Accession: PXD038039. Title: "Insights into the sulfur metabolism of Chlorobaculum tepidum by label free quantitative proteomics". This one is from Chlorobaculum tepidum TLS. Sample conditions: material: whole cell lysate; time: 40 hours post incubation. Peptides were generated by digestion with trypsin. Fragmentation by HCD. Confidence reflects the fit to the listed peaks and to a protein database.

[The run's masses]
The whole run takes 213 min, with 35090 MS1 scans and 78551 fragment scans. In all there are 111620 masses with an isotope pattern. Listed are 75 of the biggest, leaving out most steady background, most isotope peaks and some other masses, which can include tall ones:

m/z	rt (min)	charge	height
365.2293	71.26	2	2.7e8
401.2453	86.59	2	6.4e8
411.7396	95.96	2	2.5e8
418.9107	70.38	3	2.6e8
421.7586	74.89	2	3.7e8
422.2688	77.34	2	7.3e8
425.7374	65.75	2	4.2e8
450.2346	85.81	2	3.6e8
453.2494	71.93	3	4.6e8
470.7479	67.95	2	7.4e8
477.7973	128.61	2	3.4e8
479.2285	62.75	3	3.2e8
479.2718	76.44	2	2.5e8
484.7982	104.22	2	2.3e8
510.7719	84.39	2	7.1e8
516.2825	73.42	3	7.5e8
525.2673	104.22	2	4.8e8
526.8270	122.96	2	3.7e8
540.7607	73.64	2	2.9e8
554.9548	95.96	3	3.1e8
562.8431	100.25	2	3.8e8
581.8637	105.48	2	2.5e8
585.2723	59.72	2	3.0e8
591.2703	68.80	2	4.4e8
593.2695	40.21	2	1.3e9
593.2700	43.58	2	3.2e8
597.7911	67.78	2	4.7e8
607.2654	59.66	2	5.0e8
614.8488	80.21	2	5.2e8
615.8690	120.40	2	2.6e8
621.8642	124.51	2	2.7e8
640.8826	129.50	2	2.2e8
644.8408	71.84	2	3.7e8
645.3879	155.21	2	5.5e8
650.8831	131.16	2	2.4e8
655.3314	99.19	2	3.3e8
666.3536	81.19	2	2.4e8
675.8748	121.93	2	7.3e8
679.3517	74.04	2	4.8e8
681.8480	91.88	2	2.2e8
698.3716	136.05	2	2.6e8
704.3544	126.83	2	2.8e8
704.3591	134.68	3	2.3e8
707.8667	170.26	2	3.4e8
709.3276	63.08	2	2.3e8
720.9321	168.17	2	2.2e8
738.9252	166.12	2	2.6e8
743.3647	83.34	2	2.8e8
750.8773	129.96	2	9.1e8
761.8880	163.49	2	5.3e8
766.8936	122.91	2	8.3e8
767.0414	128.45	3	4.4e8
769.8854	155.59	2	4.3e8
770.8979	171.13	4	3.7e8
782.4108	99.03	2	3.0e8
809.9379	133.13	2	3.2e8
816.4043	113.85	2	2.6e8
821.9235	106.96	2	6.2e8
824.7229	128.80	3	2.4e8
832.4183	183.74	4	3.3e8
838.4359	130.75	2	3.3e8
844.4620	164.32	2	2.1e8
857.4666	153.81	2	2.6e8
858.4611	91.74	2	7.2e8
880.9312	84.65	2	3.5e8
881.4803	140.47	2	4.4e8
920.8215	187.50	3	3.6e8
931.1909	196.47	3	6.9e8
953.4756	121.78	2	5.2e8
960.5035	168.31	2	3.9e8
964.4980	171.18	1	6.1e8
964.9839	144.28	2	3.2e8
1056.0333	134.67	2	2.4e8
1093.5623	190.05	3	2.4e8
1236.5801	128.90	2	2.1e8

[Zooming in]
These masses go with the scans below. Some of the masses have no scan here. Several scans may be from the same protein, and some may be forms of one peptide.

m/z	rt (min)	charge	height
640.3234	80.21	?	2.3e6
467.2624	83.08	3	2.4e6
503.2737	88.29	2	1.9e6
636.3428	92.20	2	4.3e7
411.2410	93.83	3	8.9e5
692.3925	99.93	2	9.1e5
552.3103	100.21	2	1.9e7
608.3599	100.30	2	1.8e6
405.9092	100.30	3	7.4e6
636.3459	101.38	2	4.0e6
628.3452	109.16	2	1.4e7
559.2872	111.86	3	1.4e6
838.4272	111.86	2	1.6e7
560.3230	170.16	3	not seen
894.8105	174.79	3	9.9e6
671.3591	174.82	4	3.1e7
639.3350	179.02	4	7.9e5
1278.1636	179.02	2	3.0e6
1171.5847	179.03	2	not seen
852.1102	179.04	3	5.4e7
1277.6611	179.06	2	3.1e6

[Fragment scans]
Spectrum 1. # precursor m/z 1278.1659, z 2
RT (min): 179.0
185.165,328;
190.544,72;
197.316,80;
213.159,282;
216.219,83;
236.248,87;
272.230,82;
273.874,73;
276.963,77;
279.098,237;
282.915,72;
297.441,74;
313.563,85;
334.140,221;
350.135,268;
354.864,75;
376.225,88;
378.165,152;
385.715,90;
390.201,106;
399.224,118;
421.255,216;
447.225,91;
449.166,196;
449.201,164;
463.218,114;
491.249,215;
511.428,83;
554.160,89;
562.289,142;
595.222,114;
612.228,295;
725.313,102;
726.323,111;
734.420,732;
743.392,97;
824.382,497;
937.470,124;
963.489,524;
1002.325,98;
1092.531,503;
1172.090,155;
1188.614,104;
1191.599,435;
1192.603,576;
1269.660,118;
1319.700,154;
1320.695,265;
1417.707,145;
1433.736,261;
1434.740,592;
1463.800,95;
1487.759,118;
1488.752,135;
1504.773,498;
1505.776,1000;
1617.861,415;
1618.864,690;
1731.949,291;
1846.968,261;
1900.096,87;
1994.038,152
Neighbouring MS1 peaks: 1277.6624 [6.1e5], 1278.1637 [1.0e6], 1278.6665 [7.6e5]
Candidate peptides: {"IVYDAFDIIANKVEGGDALEVFR with an M+1 precursor": "85%", "IVYDAFDIIAN(+0.98)KVEGGDALEVFR": "15%"}
From: Small ribosomal subunit protein uS7 (rpsG, P59060)
Interpreted peaks under the best match: y3 at 421.255; y6 at 734.420; y9 at 963.489; y10 at 1092.531; y11 at 1191.599; y12 at 1319.700; y13 at 1433.736; y14 at 1504.773; y15 at 1617.861; b2 at 213.159; b3 at 376.225; b4 at 491.249; b5 at 562.289; b7 at 824.382; b8 at 937.470; y14-NH3 at 1487.759; a2 at 185.165; internal-YD at 279.098; internal-DAF at 334.140; internal-YDA at 350.135; internal-VYD at 378.165; internal-AFDI at 447.225; internal-DAFD at 449.166; internal-VYDA at 449.201; y11 iso1 at 1192.603; y12 iso1 at 1320.695; y13 iso1 at 1434.740; y14-NH3 iso1 at 1488.752; y14 iso1 at 1505.776; y15 iso1 at 1618.864

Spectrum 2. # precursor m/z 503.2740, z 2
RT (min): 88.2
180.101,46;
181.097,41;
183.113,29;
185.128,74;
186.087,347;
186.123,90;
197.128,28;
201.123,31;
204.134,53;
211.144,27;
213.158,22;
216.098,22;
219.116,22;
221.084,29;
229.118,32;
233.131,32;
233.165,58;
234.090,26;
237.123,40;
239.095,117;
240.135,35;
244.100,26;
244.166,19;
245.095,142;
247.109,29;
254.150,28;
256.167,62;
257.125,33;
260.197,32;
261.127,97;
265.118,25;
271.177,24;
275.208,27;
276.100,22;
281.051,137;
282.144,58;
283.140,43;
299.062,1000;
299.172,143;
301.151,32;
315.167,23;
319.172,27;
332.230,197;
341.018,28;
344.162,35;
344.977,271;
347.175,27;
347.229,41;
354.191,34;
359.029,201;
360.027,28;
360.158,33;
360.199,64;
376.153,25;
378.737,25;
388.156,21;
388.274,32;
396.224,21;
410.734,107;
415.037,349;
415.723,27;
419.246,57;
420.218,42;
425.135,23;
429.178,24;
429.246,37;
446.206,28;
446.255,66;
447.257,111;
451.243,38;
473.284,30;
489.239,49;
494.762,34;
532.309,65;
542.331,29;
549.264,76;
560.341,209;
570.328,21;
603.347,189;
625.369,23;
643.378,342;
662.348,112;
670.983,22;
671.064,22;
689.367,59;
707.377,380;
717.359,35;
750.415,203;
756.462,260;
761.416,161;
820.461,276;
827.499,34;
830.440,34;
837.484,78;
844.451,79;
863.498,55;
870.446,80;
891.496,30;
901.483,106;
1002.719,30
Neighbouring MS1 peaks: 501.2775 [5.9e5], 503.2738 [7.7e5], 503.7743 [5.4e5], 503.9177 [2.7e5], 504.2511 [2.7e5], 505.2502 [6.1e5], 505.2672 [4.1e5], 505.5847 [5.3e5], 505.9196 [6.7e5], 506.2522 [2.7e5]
Candidate peptides: {"NAIM(+15.99)LDGKK": "99%"}
From: Small ribosomal subunit protein uS7 (rpsG, P59060)
Interpreted peaks: y2 at 275.208; y3 at 332.230; y4 at 447.257; y5 at 560.341; y6 at 707.377; y6++ at 354.191; y7 at 820.461; y7++ at 410.734; y8 at 891.496; y8++ at 446.255; b2 at 186.087; b3 at 299.172; b4 at 446.206; y4-H2O at 429.246; y5-H2O at 542.331; y6-CH4SO at 643.378; y6-H2O at 689.367; y7-CH4SO at 756.462; y7-CH4SO++ at 378.737; y8-CH4SO at 827.499; b3-NH3 at 282.144; b4-NH3 at 429.178; a3 at 271.177; precursor-NH3++ at 494.762; internal-DGK at 301.151; internal-M(+15.99)LD at 376.153; internal-IM(+15.99)LD at 489.239

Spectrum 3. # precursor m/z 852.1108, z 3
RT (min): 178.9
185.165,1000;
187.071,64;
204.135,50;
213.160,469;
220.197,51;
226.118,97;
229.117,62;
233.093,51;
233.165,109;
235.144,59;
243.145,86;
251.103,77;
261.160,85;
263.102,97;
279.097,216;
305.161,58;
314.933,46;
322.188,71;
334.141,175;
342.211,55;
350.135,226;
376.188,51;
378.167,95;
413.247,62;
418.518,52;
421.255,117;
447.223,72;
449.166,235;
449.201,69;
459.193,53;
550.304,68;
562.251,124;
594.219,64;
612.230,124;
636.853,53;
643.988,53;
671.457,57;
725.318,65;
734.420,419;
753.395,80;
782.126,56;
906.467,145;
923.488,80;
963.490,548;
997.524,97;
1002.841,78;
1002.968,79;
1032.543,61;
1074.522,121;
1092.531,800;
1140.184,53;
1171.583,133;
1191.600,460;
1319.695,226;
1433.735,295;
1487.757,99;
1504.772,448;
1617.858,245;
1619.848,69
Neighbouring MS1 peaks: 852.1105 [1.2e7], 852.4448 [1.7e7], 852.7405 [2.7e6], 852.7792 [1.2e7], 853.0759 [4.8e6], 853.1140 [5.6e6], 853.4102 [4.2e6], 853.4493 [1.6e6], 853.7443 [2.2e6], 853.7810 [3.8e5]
Candidate peptides: {"IVYDAFDIIANKVEGGDALEVFR": "99%"}
From: Small ribosomal subunit protein uS7 (rpsG, P59060)
Interpreted peaks: y2 at 322.188; y3 at 421.255; y6 at 734.420; y8 at 906.467; y9 at 963.490; y10 at 1092.531; y11 at 1191.600; y12 at 1319.695; y13 at 1433.735; y14 at 1504.772; y15 at 1617.858; y17++ at 923.488; y19++ at 1032.543; y21++ at 1171.583; b2 at 213.160; y2-NH3 at 305.161; y10-H2O at 1074.522; y14-NH3 at 1487.757; a2 at 185.165; internal-DA at 187.071; internal-DI at 229.117; internal-NK at 243.145; internal-YD-CO at 251.103; internal-FD at 263.102; internal-YD at 279.097; internal-DAF at 334.141; internal-NKV at 342.211; internal-YDA at 350.135; internal-FDI at 376.188; internal-VYD at 378.167; internal-ANKV at 413.247; internal-AFDI at 447.223; internal-DAFD at 449.166; internal-VYDA at 449.201

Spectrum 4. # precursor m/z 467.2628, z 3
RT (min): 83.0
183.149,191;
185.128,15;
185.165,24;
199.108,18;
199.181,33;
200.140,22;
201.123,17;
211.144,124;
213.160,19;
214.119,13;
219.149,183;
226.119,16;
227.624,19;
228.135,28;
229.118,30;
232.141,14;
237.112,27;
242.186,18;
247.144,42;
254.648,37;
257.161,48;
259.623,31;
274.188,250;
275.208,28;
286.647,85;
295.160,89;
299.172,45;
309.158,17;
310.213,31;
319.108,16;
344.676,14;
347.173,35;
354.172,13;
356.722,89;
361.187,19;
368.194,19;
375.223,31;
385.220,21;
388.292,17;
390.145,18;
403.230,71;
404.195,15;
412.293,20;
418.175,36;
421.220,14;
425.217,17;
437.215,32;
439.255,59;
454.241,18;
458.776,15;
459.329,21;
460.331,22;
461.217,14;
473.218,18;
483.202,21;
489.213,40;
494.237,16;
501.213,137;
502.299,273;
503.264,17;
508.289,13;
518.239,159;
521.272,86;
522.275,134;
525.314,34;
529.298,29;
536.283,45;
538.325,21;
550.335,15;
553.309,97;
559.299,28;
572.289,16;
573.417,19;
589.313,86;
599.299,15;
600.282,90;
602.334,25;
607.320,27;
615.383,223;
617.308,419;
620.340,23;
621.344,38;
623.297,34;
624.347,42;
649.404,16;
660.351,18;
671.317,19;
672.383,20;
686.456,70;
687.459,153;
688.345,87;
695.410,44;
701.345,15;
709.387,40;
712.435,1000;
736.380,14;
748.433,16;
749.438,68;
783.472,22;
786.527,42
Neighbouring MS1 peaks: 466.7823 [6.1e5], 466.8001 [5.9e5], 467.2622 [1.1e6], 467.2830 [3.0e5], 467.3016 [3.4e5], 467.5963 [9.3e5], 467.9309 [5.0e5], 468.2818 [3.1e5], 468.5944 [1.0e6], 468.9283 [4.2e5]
Candidate peptides: {"KAM(+15.99)GNVAPLVEVR": "99%"}
From: Small ribosomal subunit protein uS7 (rpsG, P59060)
Interpreted peaks: y2 at 274.188; y3 at 403.230; y4 at 502.299; y5 at 615.383; y6 at 712.435; y6++ at 356.722; y7 at 783.472; b2 at 200.140; b3 at 347.173; b4 at 404.195; b5 at 518.239; b5++ at 259.623; b6 at 617.308; b6++ at 309.158; b7 at 688.345; b7++ at 344.676; y2-NH3 at 257.161; y3-H2O at 385.220; y6-NH3 at 695.410; b5-CH4SO at 454.241; b5-NH3 at 501.213; b6-CH4SO at 553.309; b6-H2O at 599.299; b6-NH3 at 600.282; b7-CH4SO at 624.347; b7-NH3 at 671.317; a6 at 589.313; a7 at 660.351; internal-PL-CO at 183.149; internal-LV-CO at 185.165; internal-VE-CO at 201.123; internal-PL at 211.144; internal-LV at 213.160; internal-NV at 214.119; internal-VE at 229.118; internal-PLV at 310.213; internal-M(+15.99)GN at 319.108; internal-AM(+15.99)GN at 390.145; internal-M(+15.99)GNV at 418.175; internal-PLVE at 439.255; internal-PLVEV at 538.325

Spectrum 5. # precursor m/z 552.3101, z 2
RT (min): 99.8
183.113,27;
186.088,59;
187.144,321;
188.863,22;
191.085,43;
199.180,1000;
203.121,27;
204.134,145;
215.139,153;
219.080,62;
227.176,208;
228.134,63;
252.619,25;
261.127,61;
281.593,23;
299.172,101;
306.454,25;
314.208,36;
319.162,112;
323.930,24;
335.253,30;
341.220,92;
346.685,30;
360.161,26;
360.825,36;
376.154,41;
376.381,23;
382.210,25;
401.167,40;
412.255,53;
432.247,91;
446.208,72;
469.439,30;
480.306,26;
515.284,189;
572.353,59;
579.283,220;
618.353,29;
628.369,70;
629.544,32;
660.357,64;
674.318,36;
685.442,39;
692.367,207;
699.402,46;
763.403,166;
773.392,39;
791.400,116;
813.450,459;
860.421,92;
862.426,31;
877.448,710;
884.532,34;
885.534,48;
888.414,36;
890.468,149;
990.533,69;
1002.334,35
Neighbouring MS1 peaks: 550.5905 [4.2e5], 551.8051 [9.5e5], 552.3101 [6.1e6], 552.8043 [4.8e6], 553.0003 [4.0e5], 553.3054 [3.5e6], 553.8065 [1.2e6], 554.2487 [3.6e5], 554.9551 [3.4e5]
Candidate peptides: {"LINAIM(+15.99)LDGK": "99%"}
From: Small ribosomal subunit protein uS7 (rpsG, P59060)
Interpreted peaks: y2 at 204.134; y3 at 319.162; y4 at 432.247; y5 at 579.283; y6 at 692.367; y6++ at 346.685; y7 at 763.403; y7++ at 382.210; y8 at 877.448; y9 at 990.533; b2 at 227.176; b3 at 341.220; b4 at 412.255; y5-CH4SO at 515.284; y6-CH4SO at 628.369; y7-CH4SO at 699.402; y8-CH4SO at 813.450; y8-NH3 at 860.421; a2 at 199.180; internal-NA at 186.088; internal-IN at 228.134; internal-IM(+15.99) at 261.127; internal-INA at 299.172; internal-M(+15.99)LD at 376.154; internal-NAIM(+15.99) at 446.208
Probable co-eluting peptide: TLVMAEEALK, 2+, precursor 552.80. Ions: b2 at 215.139; b3 at 314.208; y6 at 660.357; y7 at 791.400; y8 at 890.468

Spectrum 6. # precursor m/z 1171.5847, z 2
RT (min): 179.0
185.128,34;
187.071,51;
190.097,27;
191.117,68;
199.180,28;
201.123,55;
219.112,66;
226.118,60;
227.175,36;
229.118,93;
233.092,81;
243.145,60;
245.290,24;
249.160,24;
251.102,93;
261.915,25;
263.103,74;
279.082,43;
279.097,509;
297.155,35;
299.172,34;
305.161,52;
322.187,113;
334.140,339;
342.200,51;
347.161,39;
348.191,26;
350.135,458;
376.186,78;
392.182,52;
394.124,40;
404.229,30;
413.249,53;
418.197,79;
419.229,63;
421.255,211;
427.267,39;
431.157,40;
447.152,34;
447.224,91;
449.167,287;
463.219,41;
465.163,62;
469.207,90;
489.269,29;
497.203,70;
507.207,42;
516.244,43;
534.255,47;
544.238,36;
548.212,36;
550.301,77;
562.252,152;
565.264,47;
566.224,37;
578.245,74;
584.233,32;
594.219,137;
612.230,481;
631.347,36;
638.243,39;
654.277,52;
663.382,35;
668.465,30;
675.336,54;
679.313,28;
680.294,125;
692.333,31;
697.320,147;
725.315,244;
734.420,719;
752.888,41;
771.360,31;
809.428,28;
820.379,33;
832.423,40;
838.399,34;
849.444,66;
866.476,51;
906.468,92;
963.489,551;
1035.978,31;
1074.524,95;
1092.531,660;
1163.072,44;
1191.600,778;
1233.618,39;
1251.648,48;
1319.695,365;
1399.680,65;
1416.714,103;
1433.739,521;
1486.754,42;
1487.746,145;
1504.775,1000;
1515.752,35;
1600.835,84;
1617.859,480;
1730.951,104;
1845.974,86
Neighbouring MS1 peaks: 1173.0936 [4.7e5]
Compared with scan 3, the neutral mass is about 212.16 Da lighter. The peaks in common include that scan's y8, y9, y10, y11, y12, y13, y14 and y15.
Candidate peptides: {"YDAFDIIANKVEGGDALEVFR": "99%"}
From: Small ribosomal subunit protein uS7 (rpsG, P59060)
Interpreted peaks: y2 at 322.187; y3 at 421.255; y4 at 550.301; y5 at 663.382; y6 at 734.420; y7 at 849.444; y8 at 906.468; y9 at 963.489; y10 at 1092.531; y11 at 1191.600; y12 at 1319.695; y13 at 1433.739; y14 at 1504.775; y14++ at 752.888; y15 at 1617.859; y15++ at 809.428; y16 at 1730.951; y17 at 1845.974; b2 at 279.097; b3 at 350.135; b4 at 497.203; b5 at 612.230; b6 at 725.315; b7 at 838.399; y2-NH3 at 305.161; y3-NH3 at 404.229; y7-NH3 at 832.423; y10-H2O at 1074.524; y13-NH3 at 1416.714; y14-H2O at 1486.754; y14-NH3 at 1487.746; y15-NH3 at 1600.835; b5-H2O at 594.219; b11-NH3 at 1233.618; a2 at 251.102; a4 at 469.207; a5 at 584.233; a6 at 697.320; precursor-NH3++ at 1163.072; internal-IA at 185.128; internal-DA at 187.071; internal-AF-CO at 191.117; internal-II-CO at 199.180; internal-DI-CO at 201.123; internal-AF at 219.112; internal-II at 227.175; internal-DI at 229.118; internal-NK at 243.145; internal-FD at 263.103; internal-IAN at 299.172; internal-DAF at 334.140; internal-DII at 342.200; internal-FDI at 376.186; internal-ANKV at 413.249; internal-IANK at 427.267; internal-AFDI at 447.224; internal-DAFD at 449.167; internal-FDII at 489.269

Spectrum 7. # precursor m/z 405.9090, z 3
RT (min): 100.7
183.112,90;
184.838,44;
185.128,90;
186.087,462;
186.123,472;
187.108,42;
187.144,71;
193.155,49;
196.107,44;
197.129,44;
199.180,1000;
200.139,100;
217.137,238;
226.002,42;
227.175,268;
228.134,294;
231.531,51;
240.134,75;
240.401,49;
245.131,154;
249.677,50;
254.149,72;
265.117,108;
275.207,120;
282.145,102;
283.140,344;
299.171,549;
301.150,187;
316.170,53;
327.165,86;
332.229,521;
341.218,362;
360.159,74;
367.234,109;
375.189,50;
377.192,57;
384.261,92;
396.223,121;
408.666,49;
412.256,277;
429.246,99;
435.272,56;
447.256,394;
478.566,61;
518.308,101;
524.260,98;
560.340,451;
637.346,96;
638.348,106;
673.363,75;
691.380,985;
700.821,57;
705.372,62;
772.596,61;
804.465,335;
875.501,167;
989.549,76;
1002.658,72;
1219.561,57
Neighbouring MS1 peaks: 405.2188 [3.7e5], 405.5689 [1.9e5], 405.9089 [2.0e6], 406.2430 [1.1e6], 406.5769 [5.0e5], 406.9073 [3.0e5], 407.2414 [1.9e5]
Compared with scan 5, this peptide measures about 112.10 Da heavier. Shared peaks include that scan's b2, b3 and b4. Shifted by that mass: scan 5's y5 to 691.380 (y6 here), y6 to 804.465 (y7 here), y7 to 875.501 (y8 here), y8 to 989.549 (y9 here).
Candidate peptides: {"LINAIMLDGKK": "99%"}
From: Small ribosomal subunit protein uS7 (rpsG, P59060)
Interpreted peaks: y2 at 275.207; y3 at 332.229; y4 at 447.256; y5 at 560.340; y6 at 691.380; y7 at 804.465; y8 at 875.501; y9 at 989.549; b2 at 227.175; b3 at 341.218; b4 at 412.256; y4-H2O at 429.246; y6-H2O at 673.363; a2 at 199.180; a4 at 384.261; internal-AI at 185.128; internal-NA at 186.087; internal-GK at 186.123; internal-IN-CO at 200.139; internal-IM-CO at 217.137; internal-IN at 228.134; internal-IM at 245.131; internal-INA at 299.171; internal-DGK at 301.150; internal-AIM at 316.170; internal-MLD at 360.159

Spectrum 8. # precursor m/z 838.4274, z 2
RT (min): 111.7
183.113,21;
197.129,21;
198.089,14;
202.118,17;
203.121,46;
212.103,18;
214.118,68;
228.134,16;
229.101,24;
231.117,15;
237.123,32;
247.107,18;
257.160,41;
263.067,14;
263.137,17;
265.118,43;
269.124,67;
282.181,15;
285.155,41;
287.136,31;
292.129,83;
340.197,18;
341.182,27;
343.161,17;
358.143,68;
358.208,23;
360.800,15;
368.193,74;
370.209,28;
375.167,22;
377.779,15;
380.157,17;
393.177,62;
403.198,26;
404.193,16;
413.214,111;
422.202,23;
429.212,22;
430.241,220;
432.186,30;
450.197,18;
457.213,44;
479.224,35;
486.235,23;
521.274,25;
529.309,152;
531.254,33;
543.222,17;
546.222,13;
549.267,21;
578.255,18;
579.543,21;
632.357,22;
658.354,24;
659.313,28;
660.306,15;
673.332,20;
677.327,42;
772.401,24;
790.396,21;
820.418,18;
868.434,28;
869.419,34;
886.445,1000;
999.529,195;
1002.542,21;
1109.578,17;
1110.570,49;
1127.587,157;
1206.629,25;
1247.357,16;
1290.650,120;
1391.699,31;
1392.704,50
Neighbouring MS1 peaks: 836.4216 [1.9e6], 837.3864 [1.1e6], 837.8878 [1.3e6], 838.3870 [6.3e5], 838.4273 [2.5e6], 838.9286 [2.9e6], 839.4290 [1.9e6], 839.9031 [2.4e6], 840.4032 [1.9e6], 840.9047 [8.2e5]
Candidate peptides: {"VGGATYQIPMEVPASR": "99%"}
From: Small ribosomal subunit protein uS7 (rpsG, P59060)
Interpreted peaks: y4 at 430.241; y5 at 529.309; y6 at 658.354; y8 at 886.445; y9 at 999.529; y10 at 1127.587; y11 at 1290.650; y12 at 1391.699; b3 at 214.118; b4 at 285.155; b6 at 549.267; b7 at 677.327; y4-NH3 at 413.214; y8-H2O at 868.434; y8-NH3 at 869.419; y10-H2O at 1109.578; y10-NH3 at 1110.570; b5-H2O at 368.193; b6-H2O at 531.254; b7-H2O at 659.313; b8-H2O at 772.401; a4 at 257.160; a6 at 521.274; internal-VP at 197.129; internal-PM at 229.101; internal-TY-CO at 237.123; internal-TY-H2O at 247.107; internal-TY at 265.118; internal-GGAT at 287.136; internal-YQ at 292.129; internal-PME at 358.143; internal-TYQ-H2O at 375.167; internal-TYQ at 393.177; internal-PMEV at 457.213; y12 iso1 at 1392.704

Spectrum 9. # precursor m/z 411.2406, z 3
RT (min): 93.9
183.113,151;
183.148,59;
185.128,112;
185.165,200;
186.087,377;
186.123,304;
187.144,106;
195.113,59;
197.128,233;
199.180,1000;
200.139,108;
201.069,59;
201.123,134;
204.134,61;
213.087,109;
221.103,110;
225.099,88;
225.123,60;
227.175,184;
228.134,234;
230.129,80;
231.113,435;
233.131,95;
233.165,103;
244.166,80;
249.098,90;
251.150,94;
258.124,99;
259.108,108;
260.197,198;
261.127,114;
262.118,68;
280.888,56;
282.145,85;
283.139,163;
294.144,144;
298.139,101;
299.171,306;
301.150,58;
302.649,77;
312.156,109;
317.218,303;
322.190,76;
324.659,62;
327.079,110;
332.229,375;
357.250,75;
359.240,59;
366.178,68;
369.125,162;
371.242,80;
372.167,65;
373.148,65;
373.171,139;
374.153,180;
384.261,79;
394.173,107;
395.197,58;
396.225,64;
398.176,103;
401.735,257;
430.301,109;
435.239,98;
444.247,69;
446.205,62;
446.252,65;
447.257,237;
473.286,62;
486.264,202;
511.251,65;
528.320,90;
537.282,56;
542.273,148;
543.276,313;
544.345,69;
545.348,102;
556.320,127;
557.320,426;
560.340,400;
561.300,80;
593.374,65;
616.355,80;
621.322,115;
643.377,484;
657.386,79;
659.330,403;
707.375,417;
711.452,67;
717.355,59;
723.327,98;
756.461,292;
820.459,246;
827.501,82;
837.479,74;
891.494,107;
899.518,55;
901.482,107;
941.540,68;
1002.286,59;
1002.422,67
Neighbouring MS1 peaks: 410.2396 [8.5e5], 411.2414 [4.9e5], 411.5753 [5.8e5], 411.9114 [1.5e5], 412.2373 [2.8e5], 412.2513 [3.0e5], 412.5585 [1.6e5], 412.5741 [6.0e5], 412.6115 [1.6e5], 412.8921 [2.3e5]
Against scan 7, this peptide measures about 15.99 Da heavier. Recurring here: scan 7's b2, y3, y4 and y5. Moved by the same mass: scan 7's y6 to 707.375, y7 to 820.459, y8 to 891.494.
Candidate peptides: {"LINAIM(+15.99)LDGKK": "98%"}
From: Small ribosomal subunit protein uS7 (rpsG, P59060)
Interpreted peaks: y3 at 332.229; y4 at 447.257; y5 at 560.340; y6 at 707.375; y7 at 820.459; y8 at 891.494; y8++ at 446.252; b2 at 227.175; y6-CH4SO at 643.377; y7-CH4SO at 756.461; y8-CH4SO at 827.501; y9-CH4SO at 941.540; a2 at 199.180; precursor++ at 616.355; internal-INA at 299.171; internal-DGK at 301.150; internal-NAIM(+15.99) at 446.205

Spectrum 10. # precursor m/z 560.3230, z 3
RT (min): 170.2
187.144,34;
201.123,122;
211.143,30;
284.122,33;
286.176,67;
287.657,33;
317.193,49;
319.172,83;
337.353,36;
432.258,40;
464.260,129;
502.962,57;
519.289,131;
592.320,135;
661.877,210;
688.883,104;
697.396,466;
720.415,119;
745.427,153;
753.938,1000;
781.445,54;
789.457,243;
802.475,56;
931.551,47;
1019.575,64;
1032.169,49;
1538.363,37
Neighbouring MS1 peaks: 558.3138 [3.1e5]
Candidate peptides: {"TALAFRWIKQFAAR": "99%"}
From: Small ribosomal subunit protein uS7 (rpsG, P59060)
Interpreted peaks: y3 at 317.193; y4 at 464.260; y5 at 592.320; y6 at 720.415; y8 at 1019.575; y10++ at 661.877; y11++ at 697.396; y12++ at 753.938; y12+++ at 502.962; y13++ at 789.457; b3 at 286.176; y11-NH3++ at 688.883; y12-NH3++ at 745.427

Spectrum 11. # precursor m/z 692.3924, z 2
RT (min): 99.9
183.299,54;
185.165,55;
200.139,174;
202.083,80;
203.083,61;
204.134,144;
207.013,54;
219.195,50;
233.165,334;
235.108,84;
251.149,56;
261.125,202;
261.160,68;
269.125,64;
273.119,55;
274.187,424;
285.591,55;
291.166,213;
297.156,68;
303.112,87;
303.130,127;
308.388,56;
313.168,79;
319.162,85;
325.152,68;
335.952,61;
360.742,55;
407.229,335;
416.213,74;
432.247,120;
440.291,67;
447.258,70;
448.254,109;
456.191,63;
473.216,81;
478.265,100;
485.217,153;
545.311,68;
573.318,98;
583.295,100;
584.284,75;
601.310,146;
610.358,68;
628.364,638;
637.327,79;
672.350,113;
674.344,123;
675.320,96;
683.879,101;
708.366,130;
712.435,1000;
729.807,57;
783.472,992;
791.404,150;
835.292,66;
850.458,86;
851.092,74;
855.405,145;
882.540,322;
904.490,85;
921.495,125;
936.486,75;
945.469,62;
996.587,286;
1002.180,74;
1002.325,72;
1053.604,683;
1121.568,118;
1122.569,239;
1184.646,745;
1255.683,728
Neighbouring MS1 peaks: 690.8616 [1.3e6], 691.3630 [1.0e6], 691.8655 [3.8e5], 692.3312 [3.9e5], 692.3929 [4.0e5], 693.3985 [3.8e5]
Compared with scan 4, this peptide measures about 16.00 Da lighter. The peaks in common include scan 4's b2, y2, y6 and y7. Shifted by that mass: that scan's b6 to 601.310, b7 to 672.350.
Candidate peptides: {"KAMGNVAPLVEVR": "99%"}
From: Small ribosomal subunit protein uS7 (rpsG, P59060)
Interpreted peaks: y2 at 274.187; y6 at 712.435; y7 at 783.472; y8 at 882.540; y9 at 996.587; y10 at 1053.604; y11 at 1184.646; y12 at 1255.683; b2 at 200.139; b6 at 601.310; b7 at 672.350; b3-H2O at 313.168; b5-NH3 at 485.217; b6-NH3 at 584.284; a6 at 573.318; precursor-NH3++ at 683.879; internal-AM at 203.083; internal-MGN at 303.112

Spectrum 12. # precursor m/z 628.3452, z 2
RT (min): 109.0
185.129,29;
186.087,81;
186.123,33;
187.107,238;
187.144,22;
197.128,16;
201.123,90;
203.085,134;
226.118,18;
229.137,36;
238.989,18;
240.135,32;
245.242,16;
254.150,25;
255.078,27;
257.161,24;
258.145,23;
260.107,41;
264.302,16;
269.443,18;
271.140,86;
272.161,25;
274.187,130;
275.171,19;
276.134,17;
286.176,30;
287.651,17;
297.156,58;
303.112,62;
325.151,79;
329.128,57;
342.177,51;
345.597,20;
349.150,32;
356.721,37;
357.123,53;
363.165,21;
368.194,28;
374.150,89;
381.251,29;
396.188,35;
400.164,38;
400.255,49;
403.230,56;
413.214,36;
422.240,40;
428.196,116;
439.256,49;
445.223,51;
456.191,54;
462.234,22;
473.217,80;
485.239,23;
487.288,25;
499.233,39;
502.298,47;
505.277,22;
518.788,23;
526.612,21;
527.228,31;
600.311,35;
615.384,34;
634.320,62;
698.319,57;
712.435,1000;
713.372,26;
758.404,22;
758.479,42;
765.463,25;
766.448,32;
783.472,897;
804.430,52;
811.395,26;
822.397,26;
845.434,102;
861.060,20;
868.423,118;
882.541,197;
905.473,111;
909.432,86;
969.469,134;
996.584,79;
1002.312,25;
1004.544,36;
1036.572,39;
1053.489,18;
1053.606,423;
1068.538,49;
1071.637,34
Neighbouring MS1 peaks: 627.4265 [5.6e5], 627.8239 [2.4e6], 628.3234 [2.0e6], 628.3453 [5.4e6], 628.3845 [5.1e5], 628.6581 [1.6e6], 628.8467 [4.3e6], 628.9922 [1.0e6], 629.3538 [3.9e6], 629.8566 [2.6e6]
Compared with scan 11, this peptide measures about 128.09 Da lighter. Shared peaks include scan 11's y2, y6, y7, y8, y9 and y10. Moved by the same mass: scan 11's b6 to 473.217 (b5 here).
Candidate peptides: {"AMGNVAPLVEVR": "99%"}
From: Small ribosomal subunit protein uS7 (rpsG, P59060)
Interpreted peaks: y2 at 274.187; y3 at 403.230; y4 at 502.298; y5 at 615.384; y6 at 712.435; y6++ at 356.721; y7 at 783.472; y8 at 882.541; y9 at 996.584; y10 at 1053.606; b2 at 203.085; b3 at 260.107; b4 at 374.150; b5 at 473.217; y2-NH3 at 257.161; y7-H2O at 765.463; y7-NH3 at 766.448; y10-NH3 at 1036.572; y10-NH3++ at 518.788; b4-NH3 at 357.123; b5-NH3 at 456.191; b6-NH3 at 527.228; a5 at 445.223; internal-GNV at 271.140; internal-MGN at 303.112; internal-GNVA at 342.177; internal-VAPL at 381.251; internal-PLVE at 439.256
Probable co-eluting peptide: SVVTGIEM(+15.99)FQK, 2+, precursor 627.82. Ions: b2 at 187.107; y2 at 275.171; b3 at 286.176; y3 at 422.240; y5 at 698.319; y7 at 868.423; y8 at 969.469; y9 at 1068.538

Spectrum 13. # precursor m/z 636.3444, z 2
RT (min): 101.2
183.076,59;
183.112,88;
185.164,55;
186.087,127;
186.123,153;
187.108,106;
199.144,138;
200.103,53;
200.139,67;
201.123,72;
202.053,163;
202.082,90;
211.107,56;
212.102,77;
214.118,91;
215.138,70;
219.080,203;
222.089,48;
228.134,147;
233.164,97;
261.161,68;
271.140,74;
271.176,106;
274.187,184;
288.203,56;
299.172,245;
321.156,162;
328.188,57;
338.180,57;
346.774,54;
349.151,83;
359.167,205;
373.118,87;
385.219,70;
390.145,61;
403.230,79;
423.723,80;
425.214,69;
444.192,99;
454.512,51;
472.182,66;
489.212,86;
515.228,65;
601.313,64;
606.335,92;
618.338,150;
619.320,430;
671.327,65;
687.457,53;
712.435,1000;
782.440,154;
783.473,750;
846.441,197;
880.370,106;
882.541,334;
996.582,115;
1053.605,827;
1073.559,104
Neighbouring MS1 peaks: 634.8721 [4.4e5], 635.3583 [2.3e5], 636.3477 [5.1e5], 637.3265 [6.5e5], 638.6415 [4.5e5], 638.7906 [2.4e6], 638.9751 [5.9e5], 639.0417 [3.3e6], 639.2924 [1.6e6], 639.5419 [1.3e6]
Relative to scan 12, the neutral mass is about 16.00 Da heavier. The peaks in common include that scan's y2, y3, y6, y7, y8, y9 and y10. Shifted by that mass: that scan's b2 to 219.080, b4 to 390.145, b5 to 489.212.
Candidate peptides: {"AM(+15.99)GNVAPLVEVR": "99%"}
From: Small ribosomal subunit protein uS7 (rpsG, P59060)
Interpreted peaks: y2 at 274.187; y3 at 403.230; y6 at 712.435; y7 at 783.473; y8 at 882.541; y9 at 996.582; y10 at 1053.605; b2 at 219.080; b4 at 390.145; b5 at 489.212; y3-H2O at 385.219; b3-CH4SO at 212.102; b4-NH3 at 373.118; b5-CH4SO at 425.214; b5-NH3 at 472.182; internal-NV-CO at 186.123; internal-NV at 214.118; internal-GNV at 271.140; internal-VEV at 328.188

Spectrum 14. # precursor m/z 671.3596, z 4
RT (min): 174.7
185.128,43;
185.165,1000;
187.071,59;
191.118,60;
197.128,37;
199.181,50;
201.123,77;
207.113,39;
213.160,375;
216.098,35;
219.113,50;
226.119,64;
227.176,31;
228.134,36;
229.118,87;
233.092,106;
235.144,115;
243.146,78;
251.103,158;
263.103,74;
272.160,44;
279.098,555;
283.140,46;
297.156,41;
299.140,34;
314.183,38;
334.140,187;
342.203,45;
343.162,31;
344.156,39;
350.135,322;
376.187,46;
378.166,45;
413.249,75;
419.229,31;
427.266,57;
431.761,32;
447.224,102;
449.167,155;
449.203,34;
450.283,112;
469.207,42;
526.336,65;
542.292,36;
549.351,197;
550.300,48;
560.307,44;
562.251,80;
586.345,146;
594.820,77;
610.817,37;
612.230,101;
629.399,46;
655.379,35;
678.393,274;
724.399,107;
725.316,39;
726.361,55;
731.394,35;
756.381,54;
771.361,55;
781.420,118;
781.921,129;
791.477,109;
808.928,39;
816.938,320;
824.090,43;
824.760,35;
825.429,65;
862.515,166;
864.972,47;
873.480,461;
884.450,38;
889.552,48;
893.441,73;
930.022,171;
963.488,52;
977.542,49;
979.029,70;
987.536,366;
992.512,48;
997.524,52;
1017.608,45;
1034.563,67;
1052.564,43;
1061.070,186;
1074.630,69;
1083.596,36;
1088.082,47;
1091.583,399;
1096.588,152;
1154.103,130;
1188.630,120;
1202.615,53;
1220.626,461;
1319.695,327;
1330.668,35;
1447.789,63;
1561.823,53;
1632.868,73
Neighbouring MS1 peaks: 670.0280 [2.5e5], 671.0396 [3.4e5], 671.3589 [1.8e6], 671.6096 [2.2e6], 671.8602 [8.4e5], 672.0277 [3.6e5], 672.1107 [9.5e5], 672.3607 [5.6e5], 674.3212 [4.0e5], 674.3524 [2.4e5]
Against scan 3, the neutral mass is about 128.10 Da heavier. Recurring here: that scan's b2. Moved by the same mass: that scan's y2 to 450.283 (y3 here), y3 to 549.351 (y4 here), y6 to 862.515 (y7 here), y8 to 1034.563 (y9 here), y9 to 1091.583 (y10 here).
Candidate peptides: {"IVYDAFDIIANKVEGGDALEVFRK": "99%"}
From: Small ribosomal subunit protein uS7 (rpsG, P59060)
Interpreted peaks: y3 at 450.283; y4 at 549.351; y5 at 678.393; y6 at 791.477; y7 at 862.515; y7++ at 431.761; y8 at 977.542; y9 at 1034.563; y10 at 1091.583; y11 at 1220.626; y11++ at 610.817; y12 at 1319.695; y13 at 1447.789; y13++ at 724.399; y14 at 1561.823; y14++ at 781.420; y15 at 1632.868; y15++ at 816.938; y16++ at 873.480; y17++ at 930.022; y18++ at 987.536; y19++ at 1061.070; y20++ at 1096.588; y20+++ at 731.394; y21++ at 1154.103; y22+++ at 824.090; b2 at 213.160; y11-H2O at 1202.615; y16-NH3++ at 864.972; y18-NH3++ at 979.029; y19-NH3++ at 1052.564; y20-NH3++ at 1088.082; a2 at 185.165; internal-IA at 185.128; internal-DA at 187.071; internal-AF-CO at 191.118; internal-II-CO at 199.181; internal-DI-CO at 201.123; internal-AF at 219.113; internal-II at 227.176; internal-DI at 229.118; internal-NK at 243.146; internal-YD-CO at 251.103; internal-FD at 263.103; internal-YD at 279.098; internal-ANK at 314.183; internal-DAF at 334.140; internal-DII at 342.203; internal-VEGG at 343.162; internal-YDA at 350.135; internal-FDI at 376.187; internal-VYD at 378.166; internal-ANKV at 413.249; internal-IANK at 427.266; internal-AFDI at 447.224; internal-DAFD at 449.167; internal-VYDA at 449.203; y14++ iso1 at 781.921

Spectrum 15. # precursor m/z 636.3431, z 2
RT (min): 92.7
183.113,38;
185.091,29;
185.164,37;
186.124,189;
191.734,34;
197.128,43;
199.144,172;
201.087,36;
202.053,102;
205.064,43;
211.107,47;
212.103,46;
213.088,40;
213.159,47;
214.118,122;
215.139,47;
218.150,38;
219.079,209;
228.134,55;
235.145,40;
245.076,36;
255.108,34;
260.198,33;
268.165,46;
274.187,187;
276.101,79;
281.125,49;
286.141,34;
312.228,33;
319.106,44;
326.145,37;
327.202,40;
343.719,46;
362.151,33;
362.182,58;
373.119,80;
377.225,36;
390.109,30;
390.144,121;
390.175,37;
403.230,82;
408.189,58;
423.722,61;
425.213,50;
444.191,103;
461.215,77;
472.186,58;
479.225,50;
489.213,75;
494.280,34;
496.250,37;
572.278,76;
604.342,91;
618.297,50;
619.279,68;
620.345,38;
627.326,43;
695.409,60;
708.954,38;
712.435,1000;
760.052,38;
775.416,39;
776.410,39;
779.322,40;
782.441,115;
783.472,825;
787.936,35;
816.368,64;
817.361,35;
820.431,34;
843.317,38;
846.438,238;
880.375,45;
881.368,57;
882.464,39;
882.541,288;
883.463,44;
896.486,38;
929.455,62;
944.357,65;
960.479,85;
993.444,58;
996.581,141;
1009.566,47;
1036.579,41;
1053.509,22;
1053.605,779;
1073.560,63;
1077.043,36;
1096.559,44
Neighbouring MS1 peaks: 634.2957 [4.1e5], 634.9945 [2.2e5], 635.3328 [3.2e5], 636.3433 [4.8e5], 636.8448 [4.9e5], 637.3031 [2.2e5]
The same precursor as scan 13, but 8 min earlier. The peaks in common include that scan's b5, y2, y3, y6, y7, y8, y9 and y10.
Candidate peptides: {"AM(+15.99)GNVAPLVEVR": "99%"}
From: Small ribosomal subunit protein uS7 (rpsG, P59060)
Interpreted peaks: y2 at 274.187; y3 at 403.230; y6 at 712.435; y7 at 783.472; y8 at 882.541; y9 at 996.581; y10 at 1053.605; b2 at 219.079; b3 at 276.101; b4 at 390.144; b5 at 489.213; y6-NH3 at 695.409; y10-NH3 at 1036.579; b3-CH4SO at 212.103; b4-CH4SO at 326.145; b4-NH3 at 373.119; b5-CH4SO at 425.213; b5-NH3 at 472.186; b6-CH4SO at 496.250; a4 at 362.151; a5 at 461.215; precursor-CH4SO++ at 604.342; internal-LV-CO at 185.164; internal-NV-CO at 186.124; internal-M(+15.99)G at 205.064; internal-LV at 213.159; internal-NV at 214.118; internal-VAP at 268.165; internal-M(+15.99)GN at 319.106

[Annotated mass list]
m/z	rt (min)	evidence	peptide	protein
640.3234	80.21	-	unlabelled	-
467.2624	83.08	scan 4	KAM(+15.99)GNVAPLVEVR	rpsG
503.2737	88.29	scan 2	NAIM(+15.99)LDGKK	rpsG
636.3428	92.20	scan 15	AM(+15.99)GNVAPLVEVR	rpsG
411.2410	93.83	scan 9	LINAIM(+15.99)LDGKK	rpsG
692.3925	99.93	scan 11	KAMGNVAPLVEVR	rpsG
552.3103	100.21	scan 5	LINAIM(+15.99)LDGK	rpsG
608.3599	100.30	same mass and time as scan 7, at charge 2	LINAIMLDGKK	rpsG
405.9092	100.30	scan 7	LINAIMLDGKK	rpsG
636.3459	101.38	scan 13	AM(+15.99)GNVAPLVEVR	rpsG
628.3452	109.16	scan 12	AMGNVAPLVEVR	rpsG
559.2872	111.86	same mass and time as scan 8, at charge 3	VGGATYQIPMEVPASR	rpsG
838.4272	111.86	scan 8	VGGATYQIPMEVPASR	rpsG
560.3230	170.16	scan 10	TALAFRWIKQFAAR	rpsG
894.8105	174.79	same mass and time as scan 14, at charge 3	IVYDAFDIIANKVEGGDALEVFRK	rpsG
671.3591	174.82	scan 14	IVYDAFDIIANKVEGGDALEVFRK	rpsG
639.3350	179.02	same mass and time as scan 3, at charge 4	IVYDAFDIIANKVEGGDALEVFR	rpsG
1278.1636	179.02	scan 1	IVYDAFDIIANKVEGGDALEVFR with an M+1 precursor	rpsG
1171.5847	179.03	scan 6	YDAFDIIANKVEGGDALEVFR	rpsG
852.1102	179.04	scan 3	IVYDAFDIIANKVEGGDALEVFR	rpsG
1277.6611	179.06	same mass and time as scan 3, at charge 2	IVYDAFDIIANKVEGGDALEVFR	rpsG

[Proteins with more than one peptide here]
- Scans 1, 2, 3, 4, 5, 6, 7, 8, 9, 10, 11, 12, 13, 14 and 15: 10 peptides of Small ribosomal subunit protein uS7 (rpsG, P59060). These scans cover residues 25-35, 41-76, 80-95 and 97-110 of its 156 residues.